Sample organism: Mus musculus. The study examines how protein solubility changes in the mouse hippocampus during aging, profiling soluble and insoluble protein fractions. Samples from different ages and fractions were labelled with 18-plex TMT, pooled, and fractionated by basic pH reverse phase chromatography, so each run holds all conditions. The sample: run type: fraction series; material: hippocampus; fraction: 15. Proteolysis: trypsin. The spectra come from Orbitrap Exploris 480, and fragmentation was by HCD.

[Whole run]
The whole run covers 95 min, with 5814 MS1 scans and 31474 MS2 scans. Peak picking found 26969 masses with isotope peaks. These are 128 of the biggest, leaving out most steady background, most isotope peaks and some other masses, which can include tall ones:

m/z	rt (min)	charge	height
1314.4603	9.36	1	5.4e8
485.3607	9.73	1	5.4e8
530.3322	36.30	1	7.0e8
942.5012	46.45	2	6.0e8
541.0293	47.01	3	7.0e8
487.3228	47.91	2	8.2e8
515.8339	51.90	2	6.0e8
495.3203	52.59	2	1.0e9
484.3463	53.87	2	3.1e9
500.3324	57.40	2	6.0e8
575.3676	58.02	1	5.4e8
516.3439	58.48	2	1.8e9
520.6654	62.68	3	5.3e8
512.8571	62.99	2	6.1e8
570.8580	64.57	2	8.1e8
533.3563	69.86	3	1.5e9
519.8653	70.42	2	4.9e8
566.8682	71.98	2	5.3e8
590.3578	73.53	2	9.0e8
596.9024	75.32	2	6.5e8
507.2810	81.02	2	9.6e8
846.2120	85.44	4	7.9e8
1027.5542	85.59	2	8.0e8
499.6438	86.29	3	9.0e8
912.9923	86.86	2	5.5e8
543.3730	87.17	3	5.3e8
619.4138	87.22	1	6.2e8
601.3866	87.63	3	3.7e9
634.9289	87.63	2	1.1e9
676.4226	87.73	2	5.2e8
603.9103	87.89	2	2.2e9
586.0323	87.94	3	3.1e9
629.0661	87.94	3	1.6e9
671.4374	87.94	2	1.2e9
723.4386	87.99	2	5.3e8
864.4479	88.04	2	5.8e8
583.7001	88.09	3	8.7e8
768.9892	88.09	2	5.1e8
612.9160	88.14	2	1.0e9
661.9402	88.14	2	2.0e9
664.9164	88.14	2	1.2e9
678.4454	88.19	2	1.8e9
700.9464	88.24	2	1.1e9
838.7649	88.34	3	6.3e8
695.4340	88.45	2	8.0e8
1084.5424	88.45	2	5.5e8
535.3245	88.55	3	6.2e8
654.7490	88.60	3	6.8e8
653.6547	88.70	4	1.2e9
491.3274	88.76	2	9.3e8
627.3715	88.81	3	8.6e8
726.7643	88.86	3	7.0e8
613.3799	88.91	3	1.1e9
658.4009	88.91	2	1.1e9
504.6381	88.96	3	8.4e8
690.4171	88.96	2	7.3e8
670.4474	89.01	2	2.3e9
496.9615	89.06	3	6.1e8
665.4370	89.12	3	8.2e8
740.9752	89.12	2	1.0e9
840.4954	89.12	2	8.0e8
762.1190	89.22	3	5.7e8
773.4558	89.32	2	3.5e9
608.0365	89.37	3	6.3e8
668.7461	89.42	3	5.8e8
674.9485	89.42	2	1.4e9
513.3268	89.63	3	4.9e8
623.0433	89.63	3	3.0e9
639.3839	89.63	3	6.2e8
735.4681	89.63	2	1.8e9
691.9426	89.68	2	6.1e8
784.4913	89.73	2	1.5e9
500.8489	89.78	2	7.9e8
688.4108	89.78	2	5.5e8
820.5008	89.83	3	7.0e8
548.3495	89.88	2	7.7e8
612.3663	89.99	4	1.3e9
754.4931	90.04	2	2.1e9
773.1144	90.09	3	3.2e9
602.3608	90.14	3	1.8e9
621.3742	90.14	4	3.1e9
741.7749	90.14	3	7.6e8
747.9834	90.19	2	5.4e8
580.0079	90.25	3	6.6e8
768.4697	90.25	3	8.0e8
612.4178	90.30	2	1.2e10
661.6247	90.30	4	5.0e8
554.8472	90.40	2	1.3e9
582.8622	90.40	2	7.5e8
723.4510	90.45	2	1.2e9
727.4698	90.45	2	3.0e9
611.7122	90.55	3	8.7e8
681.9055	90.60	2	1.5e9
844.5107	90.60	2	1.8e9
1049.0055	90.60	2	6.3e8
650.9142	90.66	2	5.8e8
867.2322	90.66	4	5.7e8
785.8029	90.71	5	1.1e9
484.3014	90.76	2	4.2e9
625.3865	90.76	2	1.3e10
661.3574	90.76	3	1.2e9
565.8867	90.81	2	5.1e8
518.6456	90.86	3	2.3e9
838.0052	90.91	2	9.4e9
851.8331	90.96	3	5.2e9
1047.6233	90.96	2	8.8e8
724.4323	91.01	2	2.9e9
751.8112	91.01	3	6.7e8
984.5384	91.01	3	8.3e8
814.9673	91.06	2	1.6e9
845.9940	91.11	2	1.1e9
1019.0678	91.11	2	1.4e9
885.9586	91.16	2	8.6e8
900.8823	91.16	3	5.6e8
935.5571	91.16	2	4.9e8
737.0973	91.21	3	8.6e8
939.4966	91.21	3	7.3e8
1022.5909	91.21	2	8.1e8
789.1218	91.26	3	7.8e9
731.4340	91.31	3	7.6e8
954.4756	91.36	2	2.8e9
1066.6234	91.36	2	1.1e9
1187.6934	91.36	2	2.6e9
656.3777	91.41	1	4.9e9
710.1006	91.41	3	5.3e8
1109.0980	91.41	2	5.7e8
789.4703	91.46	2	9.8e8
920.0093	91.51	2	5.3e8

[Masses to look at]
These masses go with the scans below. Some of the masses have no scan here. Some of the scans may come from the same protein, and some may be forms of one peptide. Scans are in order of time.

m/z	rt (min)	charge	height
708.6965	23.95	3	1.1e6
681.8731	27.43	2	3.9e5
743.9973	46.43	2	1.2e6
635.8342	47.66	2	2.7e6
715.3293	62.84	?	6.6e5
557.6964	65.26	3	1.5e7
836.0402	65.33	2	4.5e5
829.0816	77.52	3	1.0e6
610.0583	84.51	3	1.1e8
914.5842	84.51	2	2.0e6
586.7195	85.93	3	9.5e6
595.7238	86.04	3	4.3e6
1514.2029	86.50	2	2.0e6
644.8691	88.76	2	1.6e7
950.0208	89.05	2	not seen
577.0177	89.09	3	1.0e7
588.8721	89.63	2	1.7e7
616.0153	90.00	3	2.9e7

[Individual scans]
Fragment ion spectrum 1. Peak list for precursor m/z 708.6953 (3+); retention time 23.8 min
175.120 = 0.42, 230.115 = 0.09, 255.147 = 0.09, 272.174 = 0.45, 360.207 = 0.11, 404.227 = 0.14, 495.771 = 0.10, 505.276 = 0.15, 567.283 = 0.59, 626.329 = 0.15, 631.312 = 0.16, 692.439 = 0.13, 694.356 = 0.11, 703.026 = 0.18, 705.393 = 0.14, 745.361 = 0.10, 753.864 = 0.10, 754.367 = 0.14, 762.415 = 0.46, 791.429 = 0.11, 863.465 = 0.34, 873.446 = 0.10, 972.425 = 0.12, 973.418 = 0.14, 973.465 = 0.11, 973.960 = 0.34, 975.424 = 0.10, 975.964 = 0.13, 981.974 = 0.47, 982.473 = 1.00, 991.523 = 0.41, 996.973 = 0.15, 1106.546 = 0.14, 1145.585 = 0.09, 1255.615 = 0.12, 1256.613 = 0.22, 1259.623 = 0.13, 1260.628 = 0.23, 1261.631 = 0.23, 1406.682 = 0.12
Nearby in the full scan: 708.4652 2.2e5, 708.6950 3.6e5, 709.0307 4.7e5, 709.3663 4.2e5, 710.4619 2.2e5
Ions assigned: [(175.120, "y1"), (404.227, "y3"), (505.276, "y4"), (705.393, "y6"), (762.415, "y7"), (863.465, "y8"), (991.523, "y9"), (1106.546, "y10"), (360.207, "b3(2+)"), (567.283, "b7(2+)"), (631.312, "b8(2+)"), (753.864, "b11(2+)"), (873.446, "b5-NH3"), (703.026, "precursor-NH3(3+)"), (230.115, "int. QT"), (754.367, "b11(2+) 13C")]
Match: [TMTpro]-REEGNQDQTGSLTQTR
Certainty: secure
Competing matches: -
From: Rho guanine nucleotide exchange factor 17 (Arhgef17, Q80U35)

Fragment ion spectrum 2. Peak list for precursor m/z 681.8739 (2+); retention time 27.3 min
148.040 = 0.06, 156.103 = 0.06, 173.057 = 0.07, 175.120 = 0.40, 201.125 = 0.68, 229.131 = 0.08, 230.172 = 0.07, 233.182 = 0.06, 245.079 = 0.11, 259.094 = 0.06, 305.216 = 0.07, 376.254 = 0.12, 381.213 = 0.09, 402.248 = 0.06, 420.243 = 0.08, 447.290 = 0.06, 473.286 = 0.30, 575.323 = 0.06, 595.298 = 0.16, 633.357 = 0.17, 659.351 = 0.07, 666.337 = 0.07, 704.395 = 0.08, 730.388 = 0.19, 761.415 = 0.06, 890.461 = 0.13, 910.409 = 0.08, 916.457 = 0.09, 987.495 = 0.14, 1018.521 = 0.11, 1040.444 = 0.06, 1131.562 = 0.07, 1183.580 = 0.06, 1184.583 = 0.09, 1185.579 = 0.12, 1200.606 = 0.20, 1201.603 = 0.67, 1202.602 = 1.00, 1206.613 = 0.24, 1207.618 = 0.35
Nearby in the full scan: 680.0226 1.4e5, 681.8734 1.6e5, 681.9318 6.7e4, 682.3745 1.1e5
Ions assigned: [(175.120, "y1"), (402.248, "y4"), (473.286, "y5"), (659.351, "y7"), (730.388, "y8"), (916.457, "y10"), (987.495, "y11"), (376.254, "b1"), (447.290, "b2"), (633.357, "b4"), (704.395, "b5"), (761.415, "b6"), (890.461, "b7"), (1018.521, "b9"), (229.131, "y2-NH3"), (305.216, "intact tag")]
Match: [TMTpro]-AAGEAGEAGVAR
Certainty: secure
Competing matches: -
From: Splicing factor ESS-2 homolog (Ess2, O70279)

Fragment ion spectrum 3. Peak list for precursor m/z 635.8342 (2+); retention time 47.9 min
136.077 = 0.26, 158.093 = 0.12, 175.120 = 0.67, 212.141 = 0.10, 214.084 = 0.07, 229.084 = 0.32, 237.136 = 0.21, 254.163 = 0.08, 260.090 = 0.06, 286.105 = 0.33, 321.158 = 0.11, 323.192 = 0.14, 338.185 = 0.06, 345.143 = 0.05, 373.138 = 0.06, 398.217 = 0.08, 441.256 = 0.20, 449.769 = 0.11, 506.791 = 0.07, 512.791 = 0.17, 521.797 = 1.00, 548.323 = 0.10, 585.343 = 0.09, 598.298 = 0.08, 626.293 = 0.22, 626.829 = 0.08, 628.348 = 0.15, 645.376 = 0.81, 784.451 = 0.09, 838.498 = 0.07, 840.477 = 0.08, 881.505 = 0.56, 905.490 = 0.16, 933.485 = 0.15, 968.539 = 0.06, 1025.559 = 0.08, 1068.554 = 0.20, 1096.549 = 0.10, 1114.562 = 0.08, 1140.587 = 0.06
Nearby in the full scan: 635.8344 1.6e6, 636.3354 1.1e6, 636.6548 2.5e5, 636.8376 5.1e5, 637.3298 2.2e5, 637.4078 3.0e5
Ions assigned: [(175.120, "y1"), (338.185, "y2"), (548.323, "y4"), (645.376, "y5"), (323.192, "y5(2+)"), (449.769, "y7(2+)"), (521.797, "y9(2+)"), (229.084, "b2"), (286.105, "b3"), (373.138, "b4"), (626.293, "b6"), (933.485, "b9"), (1096.549, "b10"), (158.093, "y1-NH3"), (321.158, "y2-NH3"), (628.348, "y5-NH3"), (784.451, "y6-NH3"), (881.505, "y7-NH3"), (441.256, "y7-NH3(2+)"), (968.539, "y8-NH3"), (1025.559, "y9-NH3"), (512.791, "y9-H2O(2+)"), (1140.587, "y10-NH3"), (345.143, "a4"), (598.298, "a6"), (905.490, "a9"), (1068.554, "a10"), (626.829, "precursor-H2O(2+)"), (254.163, "int. PR"), (260.090, "int. DGS"), (398.217, "int. GSPR"), (136.077, "imm(Y)")]
Match: [Acetyl]-ADGSPRPPLYR
Certainty: probable
Competing matches: -
From: Rho guanine nucleotide exchange factor 17 (Arhgef17, Q80U35)

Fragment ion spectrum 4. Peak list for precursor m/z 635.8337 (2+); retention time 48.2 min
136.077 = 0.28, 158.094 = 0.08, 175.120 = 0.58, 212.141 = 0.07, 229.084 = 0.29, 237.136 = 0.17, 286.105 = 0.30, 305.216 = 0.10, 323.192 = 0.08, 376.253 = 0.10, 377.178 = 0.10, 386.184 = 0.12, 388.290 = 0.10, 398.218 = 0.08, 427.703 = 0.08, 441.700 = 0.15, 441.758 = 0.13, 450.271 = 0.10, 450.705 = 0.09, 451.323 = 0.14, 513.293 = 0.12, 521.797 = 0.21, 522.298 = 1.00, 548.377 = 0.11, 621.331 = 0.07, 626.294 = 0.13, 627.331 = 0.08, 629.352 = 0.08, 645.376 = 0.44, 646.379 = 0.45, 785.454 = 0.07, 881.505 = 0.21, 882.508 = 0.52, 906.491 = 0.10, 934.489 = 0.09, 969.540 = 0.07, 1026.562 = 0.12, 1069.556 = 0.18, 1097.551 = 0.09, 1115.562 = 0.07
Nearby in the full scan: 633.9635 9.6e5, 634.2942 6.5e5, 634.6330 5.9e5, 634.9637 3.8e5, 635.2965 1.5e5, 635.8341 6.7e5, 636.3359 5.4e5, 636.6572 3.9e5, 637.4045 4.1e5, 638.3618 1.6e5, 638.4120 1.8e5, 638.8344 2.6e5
Ions assigned: [(175.120, "y1"), (645.376, "y5"), (323.192, "y5(2+)"), (521.797, "y9(2+)"), (229.084, "b2"), (286.105, "b3"), (626.294, "b6"), (158.094, "y1-NH3"), (881.505, "y7-NH3"), (398.218, "int. GSPR"), (136.077, "imm(Y)")]
Match: [Acetyl]-ADGSPRPPLYR
Certainty: uncertain
Competing matches: -
From: Rho guanine nucleotide exchange factor 17 (Arhgef17, Q80U35), if the peptide is right

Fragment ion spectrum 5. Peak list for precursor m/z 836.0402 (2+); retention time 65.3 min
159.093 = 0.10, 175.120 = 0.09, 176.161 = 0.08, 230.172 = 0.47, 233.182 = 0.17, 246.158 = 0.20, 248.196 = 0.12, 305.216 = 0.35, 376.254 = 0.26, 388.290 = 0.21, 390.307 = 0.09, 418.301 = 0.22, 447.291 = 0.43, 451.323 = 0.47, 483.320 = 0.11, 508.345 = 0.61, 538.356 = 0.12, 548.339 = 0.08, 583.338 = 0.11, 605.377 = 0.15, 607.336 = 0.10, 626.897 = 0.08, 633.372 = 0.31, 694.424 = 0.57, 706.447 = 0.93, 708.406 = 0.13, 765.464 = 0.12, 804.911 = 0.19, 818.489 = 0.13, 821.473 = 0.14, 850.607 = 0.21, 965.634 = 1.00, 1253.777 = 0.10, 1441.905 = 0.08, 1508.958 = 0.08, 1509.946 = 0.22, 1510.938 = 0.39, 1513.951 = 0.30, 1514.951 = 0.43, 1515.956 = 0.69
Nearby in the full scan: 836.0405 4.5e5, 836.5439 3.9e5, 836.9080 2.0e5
Ions assigned: [(451.323, "y1"), (538.356, "y2"), (706.447, "y4"), (821.473, "y5"), (1253.777, "y6"), (418.301, "b1"), (850.607, "b2"), (965.634, "b3"), (390.307, "a1"), (305.216, "intact tag")]
Match: [TMTpro]-IK[TMTpro]DPASK[TMTpro]
Certainty: probable
Competing matches: -
From: Lysosomal alpha-glucosidase (Gaa, P70699)

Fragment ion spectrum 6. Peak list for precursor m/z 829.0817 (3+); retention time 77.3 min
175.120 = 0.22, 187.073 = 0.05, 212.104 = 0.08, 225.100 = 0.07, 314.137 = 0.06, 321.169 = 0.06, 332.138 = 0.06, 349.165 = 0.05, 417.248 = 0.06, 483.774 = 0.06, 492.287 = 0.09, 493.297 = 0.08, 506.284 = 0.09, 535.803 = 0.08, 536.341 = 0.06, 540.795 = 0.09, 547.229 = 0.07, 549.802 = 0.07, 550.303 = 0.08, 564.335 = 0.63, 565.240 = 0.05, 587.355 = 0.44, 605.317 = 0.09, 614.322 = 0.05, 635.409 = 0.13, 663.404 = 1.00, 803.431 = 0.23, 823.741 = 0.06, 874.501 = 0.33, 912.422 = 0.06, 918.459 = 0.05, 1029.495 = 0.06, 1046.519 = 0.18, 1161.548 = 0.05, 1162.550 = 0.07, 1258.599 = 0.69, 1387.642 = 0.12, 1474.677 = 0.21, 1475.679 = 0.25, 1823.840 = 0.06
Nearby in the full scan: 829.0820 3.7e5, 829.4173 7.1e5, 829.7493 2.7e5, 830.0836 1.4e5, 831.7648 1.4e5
Ions assigned: [(175.120, "y1"), (417.248, "y3"), (587.355, "y5"), (803.431, "y7"), (918.459, "y8"), (1046.519, "y9"), (1161.548, "y10"), (1258.599, "y11"), (1387.642, "y12"), (1474.677, "y13"), (493.297, "b2"), (564.335, "b3"), (663.404, "b4"), (874.501, "b6"), (506.284, "b7(2+)"), (549.802, "b8(2+)"), (614.322, "b9(2+)"), (1029.495, "y9-NH3"), (540.795, "b8-H2O(2+)"), (605.317, "b9-H2O(2+)"), (536.341, "a3"), (635.409, "a4"), (187.073, "int. DA"), (212.104, "int. PN"), (225.100, "int. HS"), (314.137, "int. SEP"), (349.165, "int. PNH"), (565.240, "int. PNHSE"), (550.303, "b8(2+) 13C"), (1162.550, "y10 13C"), (1475.679, "y13 13C")]
Match: [TMTpro]-TSAVPNHSEPDQDTDAVLER
Certainty: secure
Competing matches: -
From: Protein virilizer homolog (Virma, A2AIV2)

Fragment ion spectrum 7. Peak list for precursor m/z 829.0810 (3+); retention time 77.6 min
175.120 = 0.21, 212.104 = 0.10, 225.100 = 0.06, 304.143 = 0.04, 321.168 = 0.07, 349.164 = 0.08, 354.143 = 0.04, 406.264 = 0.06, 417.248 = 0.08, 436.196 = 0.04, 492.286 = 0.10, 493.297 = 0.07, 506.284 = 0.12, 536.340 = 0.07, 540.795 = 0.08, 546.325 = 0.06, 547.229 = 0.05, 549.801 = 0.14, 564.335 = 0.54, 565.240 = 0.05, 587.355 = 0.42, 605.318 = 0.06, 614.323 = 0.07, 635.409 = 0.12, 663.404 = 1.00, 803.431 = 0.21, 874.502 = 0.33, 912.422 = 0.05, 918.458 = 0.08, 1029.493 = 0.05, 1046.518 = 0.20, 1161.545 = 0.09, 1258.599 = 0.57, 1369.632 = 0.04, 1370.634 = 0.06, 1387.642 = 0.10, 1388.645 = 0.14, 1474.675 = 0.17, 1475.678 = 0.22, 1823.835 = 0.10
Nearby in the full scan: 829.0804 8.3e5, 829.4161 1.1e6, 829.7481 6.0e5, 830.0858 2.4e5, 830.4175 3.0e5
The same precursor as scan 6 and at about the same time. The peaks in common include that scan's y5, y7, y8, y9, y10, y11, y12 and y13.
Ions assigned: [(175.120, "y1"), (417.248, "y3"), (587.355, "y5"), (803.431, "y7"), (918.458, "y8"), (1046.518, "y9"), (1161.545, "y10"), (1258.599, "y11"), (1387.642, "y12"), (1474.675, "y13"), (406.264, "b1"), (493.297, "b2"), (564.335, "b3"), (663.404, "b4"), (874.502, "b6"), (506.284, "b7(2+)"), (549.801, "b8(2+)"), (614.323, "b9(2+)"), (1029.493, "y9-NH3"), (1369.632, "y12-H2O"), (546.325, "b3-H2O"), (540.795, "b8-H2O(2+)"), (605.318, "b9-H2O(2+)"), (536.340, "a3"), (635.409, "a4"), (212.104, "int. PN"), (225.100, "int. HS"), (349.164, "int. PNH"), (354.143, "int. HSE"), (436.196, "int. PNHS"), (565.240, "int. PNHSE"), (1370.634, "y12-H2O 13C"), (1388.645, "y12 13C"), (1475.678, "y13 13C")]
Match: [TMTpro]-TSAVPNHSEPDQDTDAVLER
Certainty: secure
Competing matches: -
From: Protein virilizer homolog (Virma, A2AIV2)

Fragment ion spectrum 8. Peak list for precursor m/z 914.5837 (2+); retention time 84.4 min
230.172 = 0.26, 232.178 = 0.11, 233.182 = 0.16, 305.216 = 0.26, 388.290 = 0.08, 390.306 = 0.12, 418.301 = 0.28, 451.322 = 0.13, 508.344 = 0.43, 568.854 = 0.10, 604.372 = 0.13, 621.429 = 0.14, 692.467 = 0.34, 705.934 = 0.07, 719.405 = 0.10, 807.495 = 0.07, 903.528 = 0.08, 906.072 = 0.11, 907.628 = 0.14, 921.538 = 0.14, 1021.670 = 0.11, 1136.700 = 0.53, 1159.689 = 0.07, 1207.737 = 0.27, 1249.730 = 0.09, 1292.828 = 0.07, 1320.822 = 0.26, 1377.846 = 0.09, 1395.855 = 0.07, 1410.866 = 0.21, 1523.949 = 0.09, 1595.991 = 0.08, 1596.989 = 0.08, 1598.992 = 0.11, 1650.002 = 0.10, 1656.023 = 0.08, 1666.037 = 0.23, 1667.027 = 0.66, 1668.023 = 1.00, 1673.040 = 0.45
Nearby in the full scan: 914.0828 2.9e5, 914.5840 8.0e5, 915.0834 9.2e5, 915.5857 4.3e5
Ions assigned: [(451.322, "y1"), (508.344, "y2"), (621.429, "y3"), (692.467, "y4"), (807.495, "y5"), (921.538, "y6"), (1410.866, "y8"), (705.934, "y8(2+)"), (418.301, "b1"), (907.628, "b3"), (1021.670, "b4"), (1136.700, "b5"), (568.854, "b5(2+)"), (1207.737, "b6"), (604.372, "b6(2+)"), (1320.822, "b7"), (1377.846, "b8"), (903.528, "y6-H2O"), (390.306, "a1"), (1292.828, "a7"), (906.072, "precursor-NH3(2+)"), (719.405, "int. GK[TMTpro]ND"), (305.216, "intact tag")]
Match: [TMTpro]-IGK[TMTpro]NDAIGK[TMTpro]
Certainty: secure
Competing matches: -
From: Synaptotagmin-1 (Syt1, P46096)

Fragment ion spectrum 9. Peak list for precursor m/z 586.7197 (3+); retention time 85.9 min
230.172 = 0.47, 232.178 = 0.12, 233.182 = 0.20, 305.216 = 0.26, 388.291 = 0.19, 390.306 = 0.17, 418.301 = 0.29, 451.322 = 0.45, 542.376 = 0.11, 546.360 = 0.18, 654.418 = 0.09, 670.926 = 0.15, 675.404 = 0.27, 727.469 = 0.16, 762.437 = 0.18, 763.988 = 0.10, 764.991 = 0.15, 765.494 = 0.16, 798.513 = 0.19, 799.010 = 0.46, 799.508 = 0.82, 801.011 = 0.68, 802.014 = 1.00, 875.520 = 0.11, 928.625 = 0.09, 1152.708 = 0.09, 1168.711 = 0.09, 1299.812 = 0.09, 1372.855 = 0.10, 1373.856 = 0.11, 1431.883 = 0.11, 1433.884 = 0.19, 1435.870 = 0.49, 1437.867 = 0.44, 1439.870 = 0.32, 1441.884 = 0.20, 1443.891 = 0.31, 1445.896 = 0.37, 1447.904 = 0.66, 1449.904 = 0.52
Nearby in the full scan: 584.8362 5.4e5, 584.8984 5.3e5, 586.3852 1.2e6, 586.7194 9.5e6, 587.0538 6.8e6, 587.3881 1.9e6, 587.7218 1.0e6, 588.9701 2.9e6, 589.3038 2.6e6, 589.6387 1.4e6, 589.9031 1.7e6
Ions assigned: [(451.322, "y1"), (542.376, "y4(2+)"), (670.926, "y6(2+)"), (418.301, "b1"), (546.360, "b2"), (675.404, "b3"), (762.437, "b4"), (875.520, "b5"), (654.418, "b6(2+)"), (390.306, "a1"), (305.216, "intact tag")]
Match: [TMTpro]-LQESLK[TMTpro]K[TMTpro]
Certainty: secure
Competing matches: -
From: Pyridoxal-dependent decarboxylase domain-containing protein 1 (Pdxdc1, Q99K01)

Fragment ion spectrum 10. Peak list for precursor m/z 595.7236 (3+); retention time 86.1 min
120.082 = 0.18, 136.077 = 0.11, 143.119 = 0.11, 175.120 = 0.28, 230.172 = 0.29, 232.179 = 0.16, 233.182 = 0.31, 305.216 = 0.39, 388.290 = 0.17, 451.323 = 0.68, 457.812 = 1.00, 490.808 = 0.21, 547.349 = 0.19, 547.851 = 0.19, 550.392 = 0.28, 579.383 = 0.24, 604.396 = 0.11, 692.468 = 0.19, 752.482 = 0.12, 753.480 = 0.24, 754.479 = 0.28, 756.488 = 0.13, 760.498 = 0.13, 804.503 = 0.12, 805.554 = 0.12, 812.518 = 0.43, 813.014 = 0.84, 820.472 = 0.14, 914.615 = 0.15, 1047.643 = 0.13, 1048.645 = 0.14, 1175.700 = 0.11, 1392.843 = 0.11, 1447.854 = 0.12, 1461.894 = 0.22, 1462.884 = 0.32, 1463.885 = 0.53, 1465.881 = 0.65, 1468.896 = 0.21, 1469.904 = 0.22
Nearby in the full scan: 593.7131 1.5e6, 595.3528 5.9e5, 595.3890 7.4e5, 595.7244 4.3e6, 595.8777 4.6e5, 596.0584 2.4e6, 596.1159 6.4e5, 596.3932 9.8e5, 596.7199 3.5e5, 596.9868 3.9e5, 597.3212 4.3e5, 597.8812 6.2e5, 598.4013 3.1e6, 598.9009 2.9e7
Ions assigned: [(451.323, "y1"), (579.383, "y2"), (692.468, "y3"), (805.554, "y4"), (1048.645, "y6"), (490.808, "b3(2+)"), (547.349, "b4(2+)"), (305.216, "intact tag"), (547.851, "b4(2+) 13C")]
Match: [TMTpro]-K[TMTpro]NELLQK[TMTpro]
Certainty: secure
Competing matches: -
From: Deoxynucleotidyltransferase terminal-interacting protein 2 (Dnttip2, Q8R2M2) (or a close relative)

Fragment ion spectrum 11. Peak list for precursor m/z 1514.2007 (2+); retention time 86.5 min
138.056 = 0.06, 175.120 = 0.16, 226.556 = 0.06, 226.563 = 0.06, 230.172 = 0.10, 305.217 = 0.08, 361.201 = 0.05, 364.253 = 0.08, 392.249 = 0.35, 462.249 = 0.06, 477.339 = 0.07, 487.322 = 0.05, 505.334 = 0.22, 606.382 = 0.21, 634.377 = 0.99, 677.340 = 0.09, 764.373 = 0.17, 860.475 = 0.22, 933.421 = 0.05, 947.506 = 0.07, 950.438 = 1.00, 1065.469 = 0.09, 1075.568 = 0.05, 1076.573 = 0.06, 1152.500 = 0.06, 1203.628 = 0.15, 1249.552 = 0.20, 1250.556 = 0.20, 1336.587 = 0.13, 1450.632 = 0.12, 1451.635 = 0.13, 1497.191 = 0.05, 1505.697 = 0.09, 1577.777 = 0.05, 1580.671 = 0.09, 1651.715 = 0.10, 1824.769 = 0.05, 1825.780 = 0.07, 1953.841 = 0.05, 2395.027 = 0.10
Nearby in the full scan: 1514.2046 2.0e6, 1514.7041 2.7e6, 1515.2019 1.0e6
Ions assigned: [(175.120, "y1"), (361.201, "y2"), (462.249, "y3"), (677.340, "y5"), (764.373, "y6"), (950.438, "y8"), (1065.469, "y9"), (1152.500, "y10"), (1249.552, "y11"), (1336.587, "y12"), (1450.632, "y13"), (1824.769, "y17"), (392.249, "b1"), (505.334, "b2"), (634.377, "b3"), (860.475, "b5"), (947.506, "b6"), (1075.568, "b7"), (1203.628, "b8"), (1577.777, "b12"), (487.322, "b2-H2O"), (364.253, "a1"), (477.339, "a2"), (606.382, "a3"), (1505.697, "precursor-NH3(2+)"), (305.217, "intact tag"), (1076.573, "b7 13C"), (1250.556, "y11 13C"), (1451.635, "y13 13C"), (1825.780, "y17 13C")]
Match: [TMTpro]-SLEPESQQSSAENSPSDGESSQTWR
Certainty: secure
Competing matches: -
From: Protein HID1 (Hid1, Q8R1F6)

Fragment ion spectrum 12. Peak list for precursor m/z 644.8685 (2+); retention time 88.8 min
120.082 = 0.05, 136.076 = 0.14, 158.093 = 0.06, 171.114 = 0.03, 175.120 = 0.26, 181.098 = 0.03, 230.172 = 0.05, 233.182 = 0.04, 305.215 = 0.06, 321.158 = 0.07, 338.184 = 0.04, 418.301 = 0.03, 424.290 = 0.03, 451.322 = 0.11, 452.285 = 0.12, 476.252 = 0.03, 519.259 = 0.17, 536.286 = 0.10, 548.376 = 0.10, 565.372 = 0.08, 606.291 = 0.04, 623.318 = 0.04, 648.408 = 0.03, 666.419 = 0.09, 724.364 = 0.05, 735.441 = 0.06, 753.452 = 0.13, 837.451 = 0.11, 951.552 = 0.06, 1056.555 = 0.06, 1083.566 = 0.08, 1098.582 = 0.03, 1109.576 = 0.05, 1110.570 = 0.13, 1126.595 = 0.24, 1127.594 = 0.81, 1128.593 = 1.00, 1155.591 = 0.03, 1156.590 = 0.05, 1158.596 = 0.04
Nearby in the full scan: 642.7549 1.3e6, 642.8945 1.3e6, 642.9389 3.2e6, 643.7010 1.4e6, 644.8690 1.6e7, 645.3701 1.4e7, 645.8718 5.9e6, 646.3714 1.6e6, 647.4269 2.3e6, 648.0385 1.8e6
Ions assigned: [(175.120, "y1"), (338.184, "y2"), (536.286, "y4"), (623.318, "y5"), (724.364, "y6"), (837.451, "y7"), (452.285, "b1"), (565.372, "b2"), (666.419, "b3"), (753.452, "b4"), (951.552, "b6"), (158.093, "y1-NH3"), (321.158, "y2-NH3"), (519.259, "y4-NH3"), (606.291, "y5-NH3"), (648.408, "b3-H2O"), (735.441, "b4-H2O"), (424.290, "a1"), (120.082, "imm(F)"), (136.076, "imm(Y)"), (305.215, "intact tag")]
Match: [TMTpro]-FLTSPTYR
Certainty: secure
Competing matches: -
From: Regulator of G-protein signaling 19 (Rgs19, Q9CX84)

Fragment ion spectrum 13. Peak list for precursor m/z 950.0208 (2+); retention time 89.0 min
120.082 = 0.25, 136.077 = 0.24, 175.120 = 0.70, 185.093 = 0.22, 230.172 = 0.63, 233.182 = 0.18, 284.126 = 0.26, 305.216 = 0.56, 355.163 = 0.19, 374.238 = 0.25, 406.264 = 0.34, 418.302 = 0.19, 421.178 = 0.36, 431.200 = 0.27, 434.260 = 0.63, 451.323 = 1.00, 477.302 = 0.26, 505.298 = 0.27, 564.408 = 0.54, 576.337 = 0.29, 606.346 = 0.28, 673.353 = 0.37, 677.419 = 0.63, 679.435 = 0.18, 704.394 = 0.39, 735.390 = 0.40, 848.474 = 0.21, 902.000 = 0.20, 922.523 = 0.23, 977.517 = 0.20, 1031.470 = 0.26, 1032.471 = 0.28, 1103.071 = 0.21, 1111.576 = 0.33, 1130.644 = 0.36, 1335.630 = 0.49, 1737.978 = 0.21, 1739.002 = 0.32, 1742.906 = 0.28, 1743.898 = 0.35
Ions assigned: [(451.323, "y1"), (564.408, "y2"), (679.435, "y3"), (922.523, "y5"), (406.264, "b1"), (477.302, "b2"), (606.346, "b3"), (735.390, "b4"), (848.474, "b5"), (977.517, "b6"), (1335.630, "b9"), (305.216, "intact tag")]
Match: [TMTpro]-TAEELENEDLK[TMTpro]
Certainty: secure
Competing matches: -
From: SEC14-like protein 1 (Sec14l1, A8Y5H7)

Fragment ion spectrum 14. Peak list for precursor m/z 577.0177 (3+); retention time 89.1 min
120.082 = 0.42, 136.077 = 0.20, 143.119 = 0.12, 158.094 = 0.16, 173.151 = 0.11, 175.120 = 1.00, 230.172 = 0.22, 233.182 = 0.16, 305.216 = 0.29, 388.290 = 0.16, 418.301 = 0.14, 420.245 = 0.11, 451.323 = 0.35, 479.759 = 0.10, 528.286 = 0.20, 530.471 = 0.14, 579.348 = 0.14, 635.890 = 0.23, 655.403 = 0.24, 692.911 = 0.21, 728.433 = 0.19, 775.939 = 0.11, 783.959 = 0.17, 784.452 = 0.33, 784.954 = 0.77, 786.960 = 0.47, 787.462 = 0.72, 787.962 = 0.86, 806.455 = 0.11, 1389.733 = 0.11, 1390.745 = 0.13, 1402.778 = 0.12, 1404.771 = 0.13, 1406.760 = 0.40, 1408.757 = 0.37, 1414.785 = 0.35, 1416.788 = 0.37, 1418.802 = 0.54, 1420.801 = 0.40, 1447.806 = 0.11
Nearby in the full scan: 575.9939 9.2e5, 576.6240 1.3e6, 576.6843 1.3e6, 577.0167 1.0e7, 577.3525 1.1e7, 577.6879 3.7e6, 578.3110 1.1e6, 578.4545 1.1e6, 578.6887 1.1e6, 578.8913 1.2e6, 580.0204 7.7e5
Ions assigned: [(175.120, "y1"), (806.455, "y7"), (655.403, "y9(2+)"), (420.245, "b1"), (579.348, "b5(2+)"), (635.890, "b6(2+)"), (692.911, "b7(2+)"), (728.433, "b8(2+)"), (158.094, "y1-NH3"), (120.082, "imm(F)"), (305.216, "intact tag")]
Match: [TMTpro]-DK[TMTpro]ASFLNAVR
Certainty: secure
Competing matches: -
From: Evolutionarily conserved signaling intermediate in Toll pathway, mitochondrial (Ecsit, Q9QZH6)

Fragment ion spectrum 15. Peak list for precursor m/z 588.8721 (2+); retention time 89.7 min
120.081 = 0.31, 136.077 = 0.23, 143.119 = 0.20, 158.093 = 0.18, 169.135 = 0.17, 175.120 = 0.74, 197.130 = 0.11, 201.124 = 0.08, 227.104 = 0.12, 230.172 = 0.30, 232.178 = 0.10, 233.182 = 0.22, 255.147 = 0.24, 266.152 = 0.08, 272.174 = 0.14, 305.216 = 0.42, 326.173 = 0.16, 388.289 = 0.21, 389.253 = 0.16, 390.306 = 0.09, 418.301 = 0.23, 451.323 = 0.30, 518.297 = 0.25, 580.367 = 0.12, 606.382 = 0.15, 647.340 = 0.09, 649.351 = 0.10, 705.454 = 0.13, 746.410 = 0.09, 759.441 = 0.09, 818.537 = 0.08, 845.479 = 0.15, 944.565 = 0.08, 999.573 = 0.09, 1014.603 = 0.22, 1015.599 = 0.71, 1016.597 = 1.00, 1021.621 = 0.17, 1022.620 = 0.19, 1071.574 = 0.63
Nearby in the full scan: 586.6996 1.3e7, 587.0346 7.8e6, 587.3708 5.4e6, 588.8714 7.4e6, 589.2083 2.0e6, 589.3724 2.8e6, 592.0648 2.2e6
Ions assigned: [(175.120, "y1"), (272.174, "y2"), (759.441, "y7"), (418.301, "b1"), (606.382, "b3"), (705.454, "b4"), (818.537, "b5"), (158.093, "y1-NH3"), (255.147, "y2-NH3"), (390.306, "a1"), (305.216, "intact tag")]
Match: [TMTpro]-LTSVLSPR
Certainty: secure
Competing matches: -
From: Rho guanine nucleotide exchange factor 17 (Arhgef17, Q80U35)

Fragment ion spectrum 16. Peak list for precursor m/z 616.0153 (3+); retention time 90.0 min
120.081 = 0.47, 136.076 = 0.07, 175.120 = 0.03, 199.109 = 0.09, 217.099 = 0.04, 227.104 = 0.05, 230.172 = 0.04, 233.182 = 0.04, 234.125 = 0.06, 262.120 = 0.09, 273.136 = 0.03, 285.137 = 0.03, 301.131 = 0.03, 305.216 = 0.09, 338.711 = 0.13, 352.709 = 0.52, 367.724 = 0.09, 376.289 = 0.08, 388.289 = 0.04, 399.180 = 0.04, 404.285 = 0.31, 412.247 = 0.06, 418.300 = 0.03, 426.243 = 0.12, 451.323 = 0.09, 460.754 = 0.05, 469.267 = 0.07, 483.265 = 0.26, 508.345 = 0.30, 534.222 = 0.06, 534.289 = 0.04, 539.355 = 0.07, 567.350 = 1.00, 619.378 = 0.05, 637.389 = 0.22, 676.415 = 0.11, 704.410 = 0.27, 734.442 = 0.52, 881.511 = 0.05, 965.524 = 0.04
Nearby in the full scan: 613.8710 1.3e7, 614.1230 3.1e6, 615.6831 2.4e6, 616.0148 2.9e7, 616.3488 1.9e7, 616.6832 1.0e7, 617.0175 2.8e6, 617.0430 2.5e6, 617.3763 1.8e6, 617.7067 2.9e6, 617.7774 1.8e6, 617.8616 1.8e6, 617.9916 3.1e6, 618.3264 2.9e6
Ions assigned: [(451.323, "y1"), (508.345, "y2"), (637.389, "y3"), (734.442, "y4"), (367.724, "y4(2+)"), (881.511, "y5"), (404.285, "b1"), (567.350, "b2"), (704.410, "b3"), (352.709, "b3(2+)"), (426.243, "b4(2+)"), (965.524, "b5"), (483.265, "b5(2+)"), (619.378, "y3-H2O"), (376.289, "a1"), (539.355, "a2"), (676.415, "a3"), (199.109, "int. PE-CO"), (227.104, "int. PE"), (234.125, "int. FN-CO"), (262.120, "int. FN"), (273.136, "int. YH-CO"), (285.137, "int. HF"), (301.131, "int. YH"), (399.180, "int. HFN"), (120.081, "imm(F)"), (136.076, "imm(Y)"), (305.216, "intact tag")]
Match: [TMTpro]-VYHFNFPEGK[TMTpro]
Certainty: secure
Competing matches: -
From: Semaphorin-7A (Sema7a, Q9QUR8)

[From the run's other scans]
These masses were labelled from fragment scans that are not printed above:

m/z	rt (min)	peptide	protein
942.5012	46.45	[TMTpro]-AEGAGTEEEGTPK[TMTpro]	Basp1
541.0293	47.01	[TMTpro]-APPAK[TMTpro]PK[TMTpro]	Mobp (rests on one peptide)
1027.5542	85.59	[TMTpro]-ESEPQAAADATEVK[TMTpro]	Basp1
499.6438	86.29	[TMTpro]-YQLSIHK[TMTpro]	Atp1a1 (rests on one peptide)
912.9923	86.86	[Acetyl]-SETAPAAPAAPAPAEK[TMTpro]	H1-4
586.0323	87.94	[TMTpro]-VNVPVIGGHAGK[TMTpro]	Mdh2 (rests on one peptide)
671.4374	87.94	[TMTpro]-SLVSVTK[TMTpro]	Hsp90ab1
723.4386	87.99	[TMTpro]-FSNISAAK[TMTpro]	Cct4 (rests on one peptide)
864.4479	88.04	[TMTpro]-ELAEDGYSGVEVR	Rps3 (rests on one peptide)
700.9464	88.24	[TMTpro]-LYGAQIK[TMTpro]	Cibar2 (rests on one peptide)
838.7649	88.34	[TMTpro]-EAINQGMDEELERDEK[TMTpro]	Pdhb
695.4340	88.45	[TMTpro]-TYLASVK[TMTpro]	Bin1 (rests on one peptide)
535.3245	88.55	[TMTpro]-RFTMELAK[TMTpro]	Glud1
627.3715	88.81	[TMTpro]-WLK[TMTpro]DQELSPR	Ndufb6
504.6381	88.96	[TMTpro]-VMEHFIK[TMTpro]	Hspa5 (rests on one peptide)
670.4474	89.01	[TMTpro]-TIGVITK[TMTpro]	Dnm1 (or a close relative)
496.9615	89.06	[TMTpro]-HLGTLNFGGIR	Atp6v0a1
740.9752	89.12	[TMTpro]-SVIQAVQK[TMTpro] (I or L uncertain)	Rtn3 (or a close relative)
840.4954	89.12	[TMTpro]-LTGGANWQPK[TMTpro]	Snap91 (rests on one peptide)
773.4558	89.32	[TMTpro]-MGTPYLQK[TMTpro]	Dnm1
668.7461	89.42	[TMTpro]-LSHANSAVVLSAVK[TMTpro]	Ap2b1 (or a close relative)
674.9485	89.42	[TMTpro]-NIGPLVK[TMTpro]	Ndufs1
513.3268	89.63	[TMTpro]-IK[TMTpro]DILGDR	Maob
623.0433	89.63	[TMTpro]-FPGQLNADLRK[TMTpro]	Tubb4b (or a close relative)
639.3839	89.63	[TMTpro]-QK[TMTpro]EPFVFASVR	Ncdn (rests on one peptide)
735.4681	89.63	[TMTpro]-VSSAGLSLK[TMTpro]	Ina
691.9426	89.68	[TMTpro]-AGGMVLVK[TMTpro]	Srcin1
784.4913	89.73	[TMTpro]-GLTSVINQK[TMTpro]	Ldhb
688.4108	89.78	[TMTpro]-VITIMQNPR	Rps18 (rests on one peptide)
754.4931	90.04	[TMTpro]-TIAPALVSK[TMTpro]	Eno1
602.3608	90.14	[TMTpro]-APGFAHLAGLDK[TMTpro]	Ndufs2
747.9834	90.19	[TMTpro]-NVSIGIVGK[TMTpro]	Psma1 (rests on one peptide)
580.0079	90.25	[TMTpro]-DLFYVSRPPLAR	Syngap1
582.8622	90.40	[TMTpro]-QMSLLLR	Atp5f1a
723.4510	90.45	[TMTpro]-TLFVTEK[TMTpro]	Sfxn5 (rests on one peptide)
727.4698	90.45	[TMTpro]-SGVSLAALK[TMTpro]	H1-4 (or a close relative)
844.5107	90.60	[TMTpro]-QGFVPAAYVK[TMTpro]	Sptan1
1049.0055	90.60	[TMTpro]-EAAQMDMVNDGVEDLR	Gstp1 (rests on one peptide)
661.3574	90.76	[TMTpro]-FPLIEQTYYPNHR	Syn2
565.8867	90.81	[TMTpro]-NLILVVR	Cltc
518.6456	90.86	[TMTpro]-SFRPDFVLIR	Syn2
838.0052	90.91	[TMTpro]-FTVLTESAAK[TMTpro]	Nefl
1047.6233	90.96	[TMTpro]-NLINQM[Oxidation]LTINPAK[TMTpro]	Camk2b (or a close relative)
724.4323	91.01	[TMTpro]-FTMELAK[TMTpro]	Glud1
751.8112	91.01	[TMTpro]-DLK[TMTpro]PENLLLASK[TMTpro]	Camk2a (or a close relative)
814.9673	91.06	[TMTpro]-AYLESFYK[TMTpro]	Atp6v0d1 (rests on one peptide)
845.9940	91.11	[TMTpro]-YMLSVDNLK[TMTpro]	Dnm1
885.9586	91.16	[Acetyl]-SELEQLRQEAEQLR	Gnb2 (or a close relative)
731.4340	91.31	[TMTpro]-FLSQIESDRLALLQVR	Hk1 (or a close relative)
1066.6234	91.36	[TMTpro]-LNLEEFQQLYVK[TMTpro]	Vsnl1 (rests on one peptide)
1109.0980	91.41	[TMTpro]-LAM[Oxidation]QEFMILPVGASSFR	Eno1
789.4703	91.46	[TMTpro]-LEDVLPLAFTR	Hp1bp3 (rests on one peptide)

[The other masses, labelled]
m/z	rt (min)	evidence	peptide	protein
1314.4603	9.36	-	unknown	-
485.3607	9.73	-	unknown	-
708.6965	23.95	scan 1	[TMTpro]-REEGNQDQTGSLTQTR	Arhgef17
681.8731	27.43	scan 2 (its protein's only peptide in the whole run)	[TMTpro]-AAGEAGEAGVAR	Ess2 (rests on one peptide)
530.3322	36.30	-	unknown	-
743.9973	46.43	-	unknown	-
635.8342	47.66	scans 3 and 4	[Acetyl]-ADGSPRPPLYR	Arhgef17
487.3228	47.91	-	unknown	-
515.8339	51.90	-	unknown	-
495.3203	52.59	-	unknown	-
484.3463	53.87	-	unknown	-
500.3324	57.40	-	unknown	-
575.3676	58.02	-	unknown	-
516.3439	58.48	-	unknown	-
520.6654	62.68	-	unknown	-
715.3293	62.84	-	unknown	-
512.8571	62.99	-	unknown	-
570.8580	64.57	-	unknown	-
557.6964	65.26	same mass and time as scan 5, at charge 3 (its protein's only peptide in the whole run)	[TMTpro]-IK[TMTpro]DPASK[TMTpro]	Gaa (rests on one peptide)
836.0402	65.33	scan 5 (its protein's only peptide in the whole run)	[TMTpro]-IK[TMTpro]DPASK[TMTpro]	Gaa (rests on one peptide)
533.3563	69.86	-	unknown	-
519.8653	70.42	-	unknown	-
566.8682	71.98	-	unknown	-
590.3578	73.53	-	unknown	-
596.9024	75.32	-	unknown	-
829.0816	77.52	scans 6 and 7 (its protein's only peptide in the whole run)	[TMTpro]-TSAVPNHSEPDQDTDAVLER	Virma (rests on one peptide)
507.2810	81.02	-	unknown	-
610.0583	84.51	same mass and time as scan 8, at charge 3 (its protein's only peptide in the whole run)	[TMTpro]-IGK[TMTpro]NDAIGK[TMTpro]	Syt1 (rests on one peptide)
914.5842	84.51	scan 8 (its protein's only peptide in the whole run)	[TMTpro]-IGK[TMTpro]NDAIGK[TMTpro]	Syt1 (rests on one peptide)
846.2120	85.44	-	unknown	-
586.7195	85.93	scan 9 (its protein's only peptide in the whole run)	[TMTpro]-LQESLK[TMTpro]K[TMTpro]	Pdxdc1 (rests on one peptide)
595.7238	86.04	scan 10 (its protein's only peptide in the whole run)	[TMTpro]-K[TMTpro]NELLQK[TMTpro]	Dnttip2 (or a close relative) (rests on one peptide)
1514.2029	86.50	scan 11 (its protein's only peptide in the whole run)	[TMTpro]-SLEPESQQSSAENSPSDGESSQTWR	Hid1 (rests on one peptide)
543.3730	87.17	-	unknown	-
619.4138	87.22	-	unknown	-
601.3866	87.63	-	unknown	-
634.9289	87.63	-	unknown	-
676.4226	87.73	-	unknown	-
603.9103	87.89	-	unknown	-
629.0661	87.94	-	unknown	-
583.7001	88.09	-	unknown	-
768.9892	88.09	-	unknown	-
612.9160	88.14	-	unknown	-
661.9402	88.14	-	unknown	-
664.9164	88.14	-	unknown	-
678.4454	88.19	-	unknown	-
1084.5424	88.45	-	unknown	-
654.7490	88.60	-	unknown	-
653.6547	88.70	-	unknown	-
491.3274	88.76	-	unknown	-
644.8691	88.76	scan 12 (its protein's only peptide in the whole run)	[TMTpro]-FLTSPTYR	Rgs19 (rests on one peptide)
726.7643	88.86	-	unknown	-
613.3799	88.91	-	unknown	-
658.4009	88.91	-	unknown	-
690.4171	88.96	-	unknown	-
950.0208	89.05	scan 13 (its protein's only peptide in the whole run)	[TMTpro]-TAEELENEDLK[TMTpro]	Sec14l1 (rests on one peptide)
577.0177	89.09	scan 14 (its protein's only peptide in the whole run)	[TMTpro]-DK[TMTpro]ASFLNAVR	Ecsit (rests on one peptide)
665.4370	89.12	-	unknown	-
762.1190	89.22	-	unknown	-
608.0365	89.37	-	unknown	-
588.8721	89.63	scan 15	[TMTpro]-LTSVLSPR	Arhgef17
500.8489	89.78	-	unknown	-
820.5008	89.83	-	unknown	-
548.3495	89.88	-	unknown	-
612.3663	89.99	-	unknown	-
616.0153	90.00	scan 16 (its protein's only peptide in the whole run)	[TMTpro]-VYHFNFPEGK[TMTpro]	Sema7a (rests on one peptide)
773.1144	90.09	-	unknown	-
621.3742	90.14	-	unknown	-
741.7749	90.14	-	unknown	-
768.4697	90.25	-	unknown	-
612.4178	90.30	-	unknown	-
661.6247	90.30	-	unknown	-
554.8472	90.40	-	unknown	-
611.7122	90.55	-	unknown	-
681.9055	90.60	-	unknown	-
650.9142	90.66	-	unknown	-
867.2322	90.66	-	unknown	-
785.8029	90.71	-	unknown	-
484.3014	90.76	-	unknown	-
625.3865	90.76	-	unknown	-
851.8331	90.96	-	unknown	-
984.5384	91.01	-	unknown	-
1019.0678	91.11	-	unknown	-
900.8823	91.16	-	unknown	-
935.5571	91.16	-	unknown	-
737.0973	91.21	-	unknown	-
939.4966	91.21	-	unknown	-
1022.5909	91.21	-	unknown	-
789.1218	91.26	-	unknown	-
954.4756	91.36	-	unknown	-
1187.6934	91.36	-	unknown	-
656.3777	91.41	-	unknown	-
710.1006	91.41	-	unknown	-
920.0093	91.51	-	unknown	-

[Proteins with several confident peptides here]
- Scans 1, 3 and 15: 3 peptides of Rho guanine nucleotide exchange factor 17 (Arhgef17, Q80U35). These scans cover residues 2-12, 901-908 and 928-943 of its 2057 residues. Scan 4 may belong here too.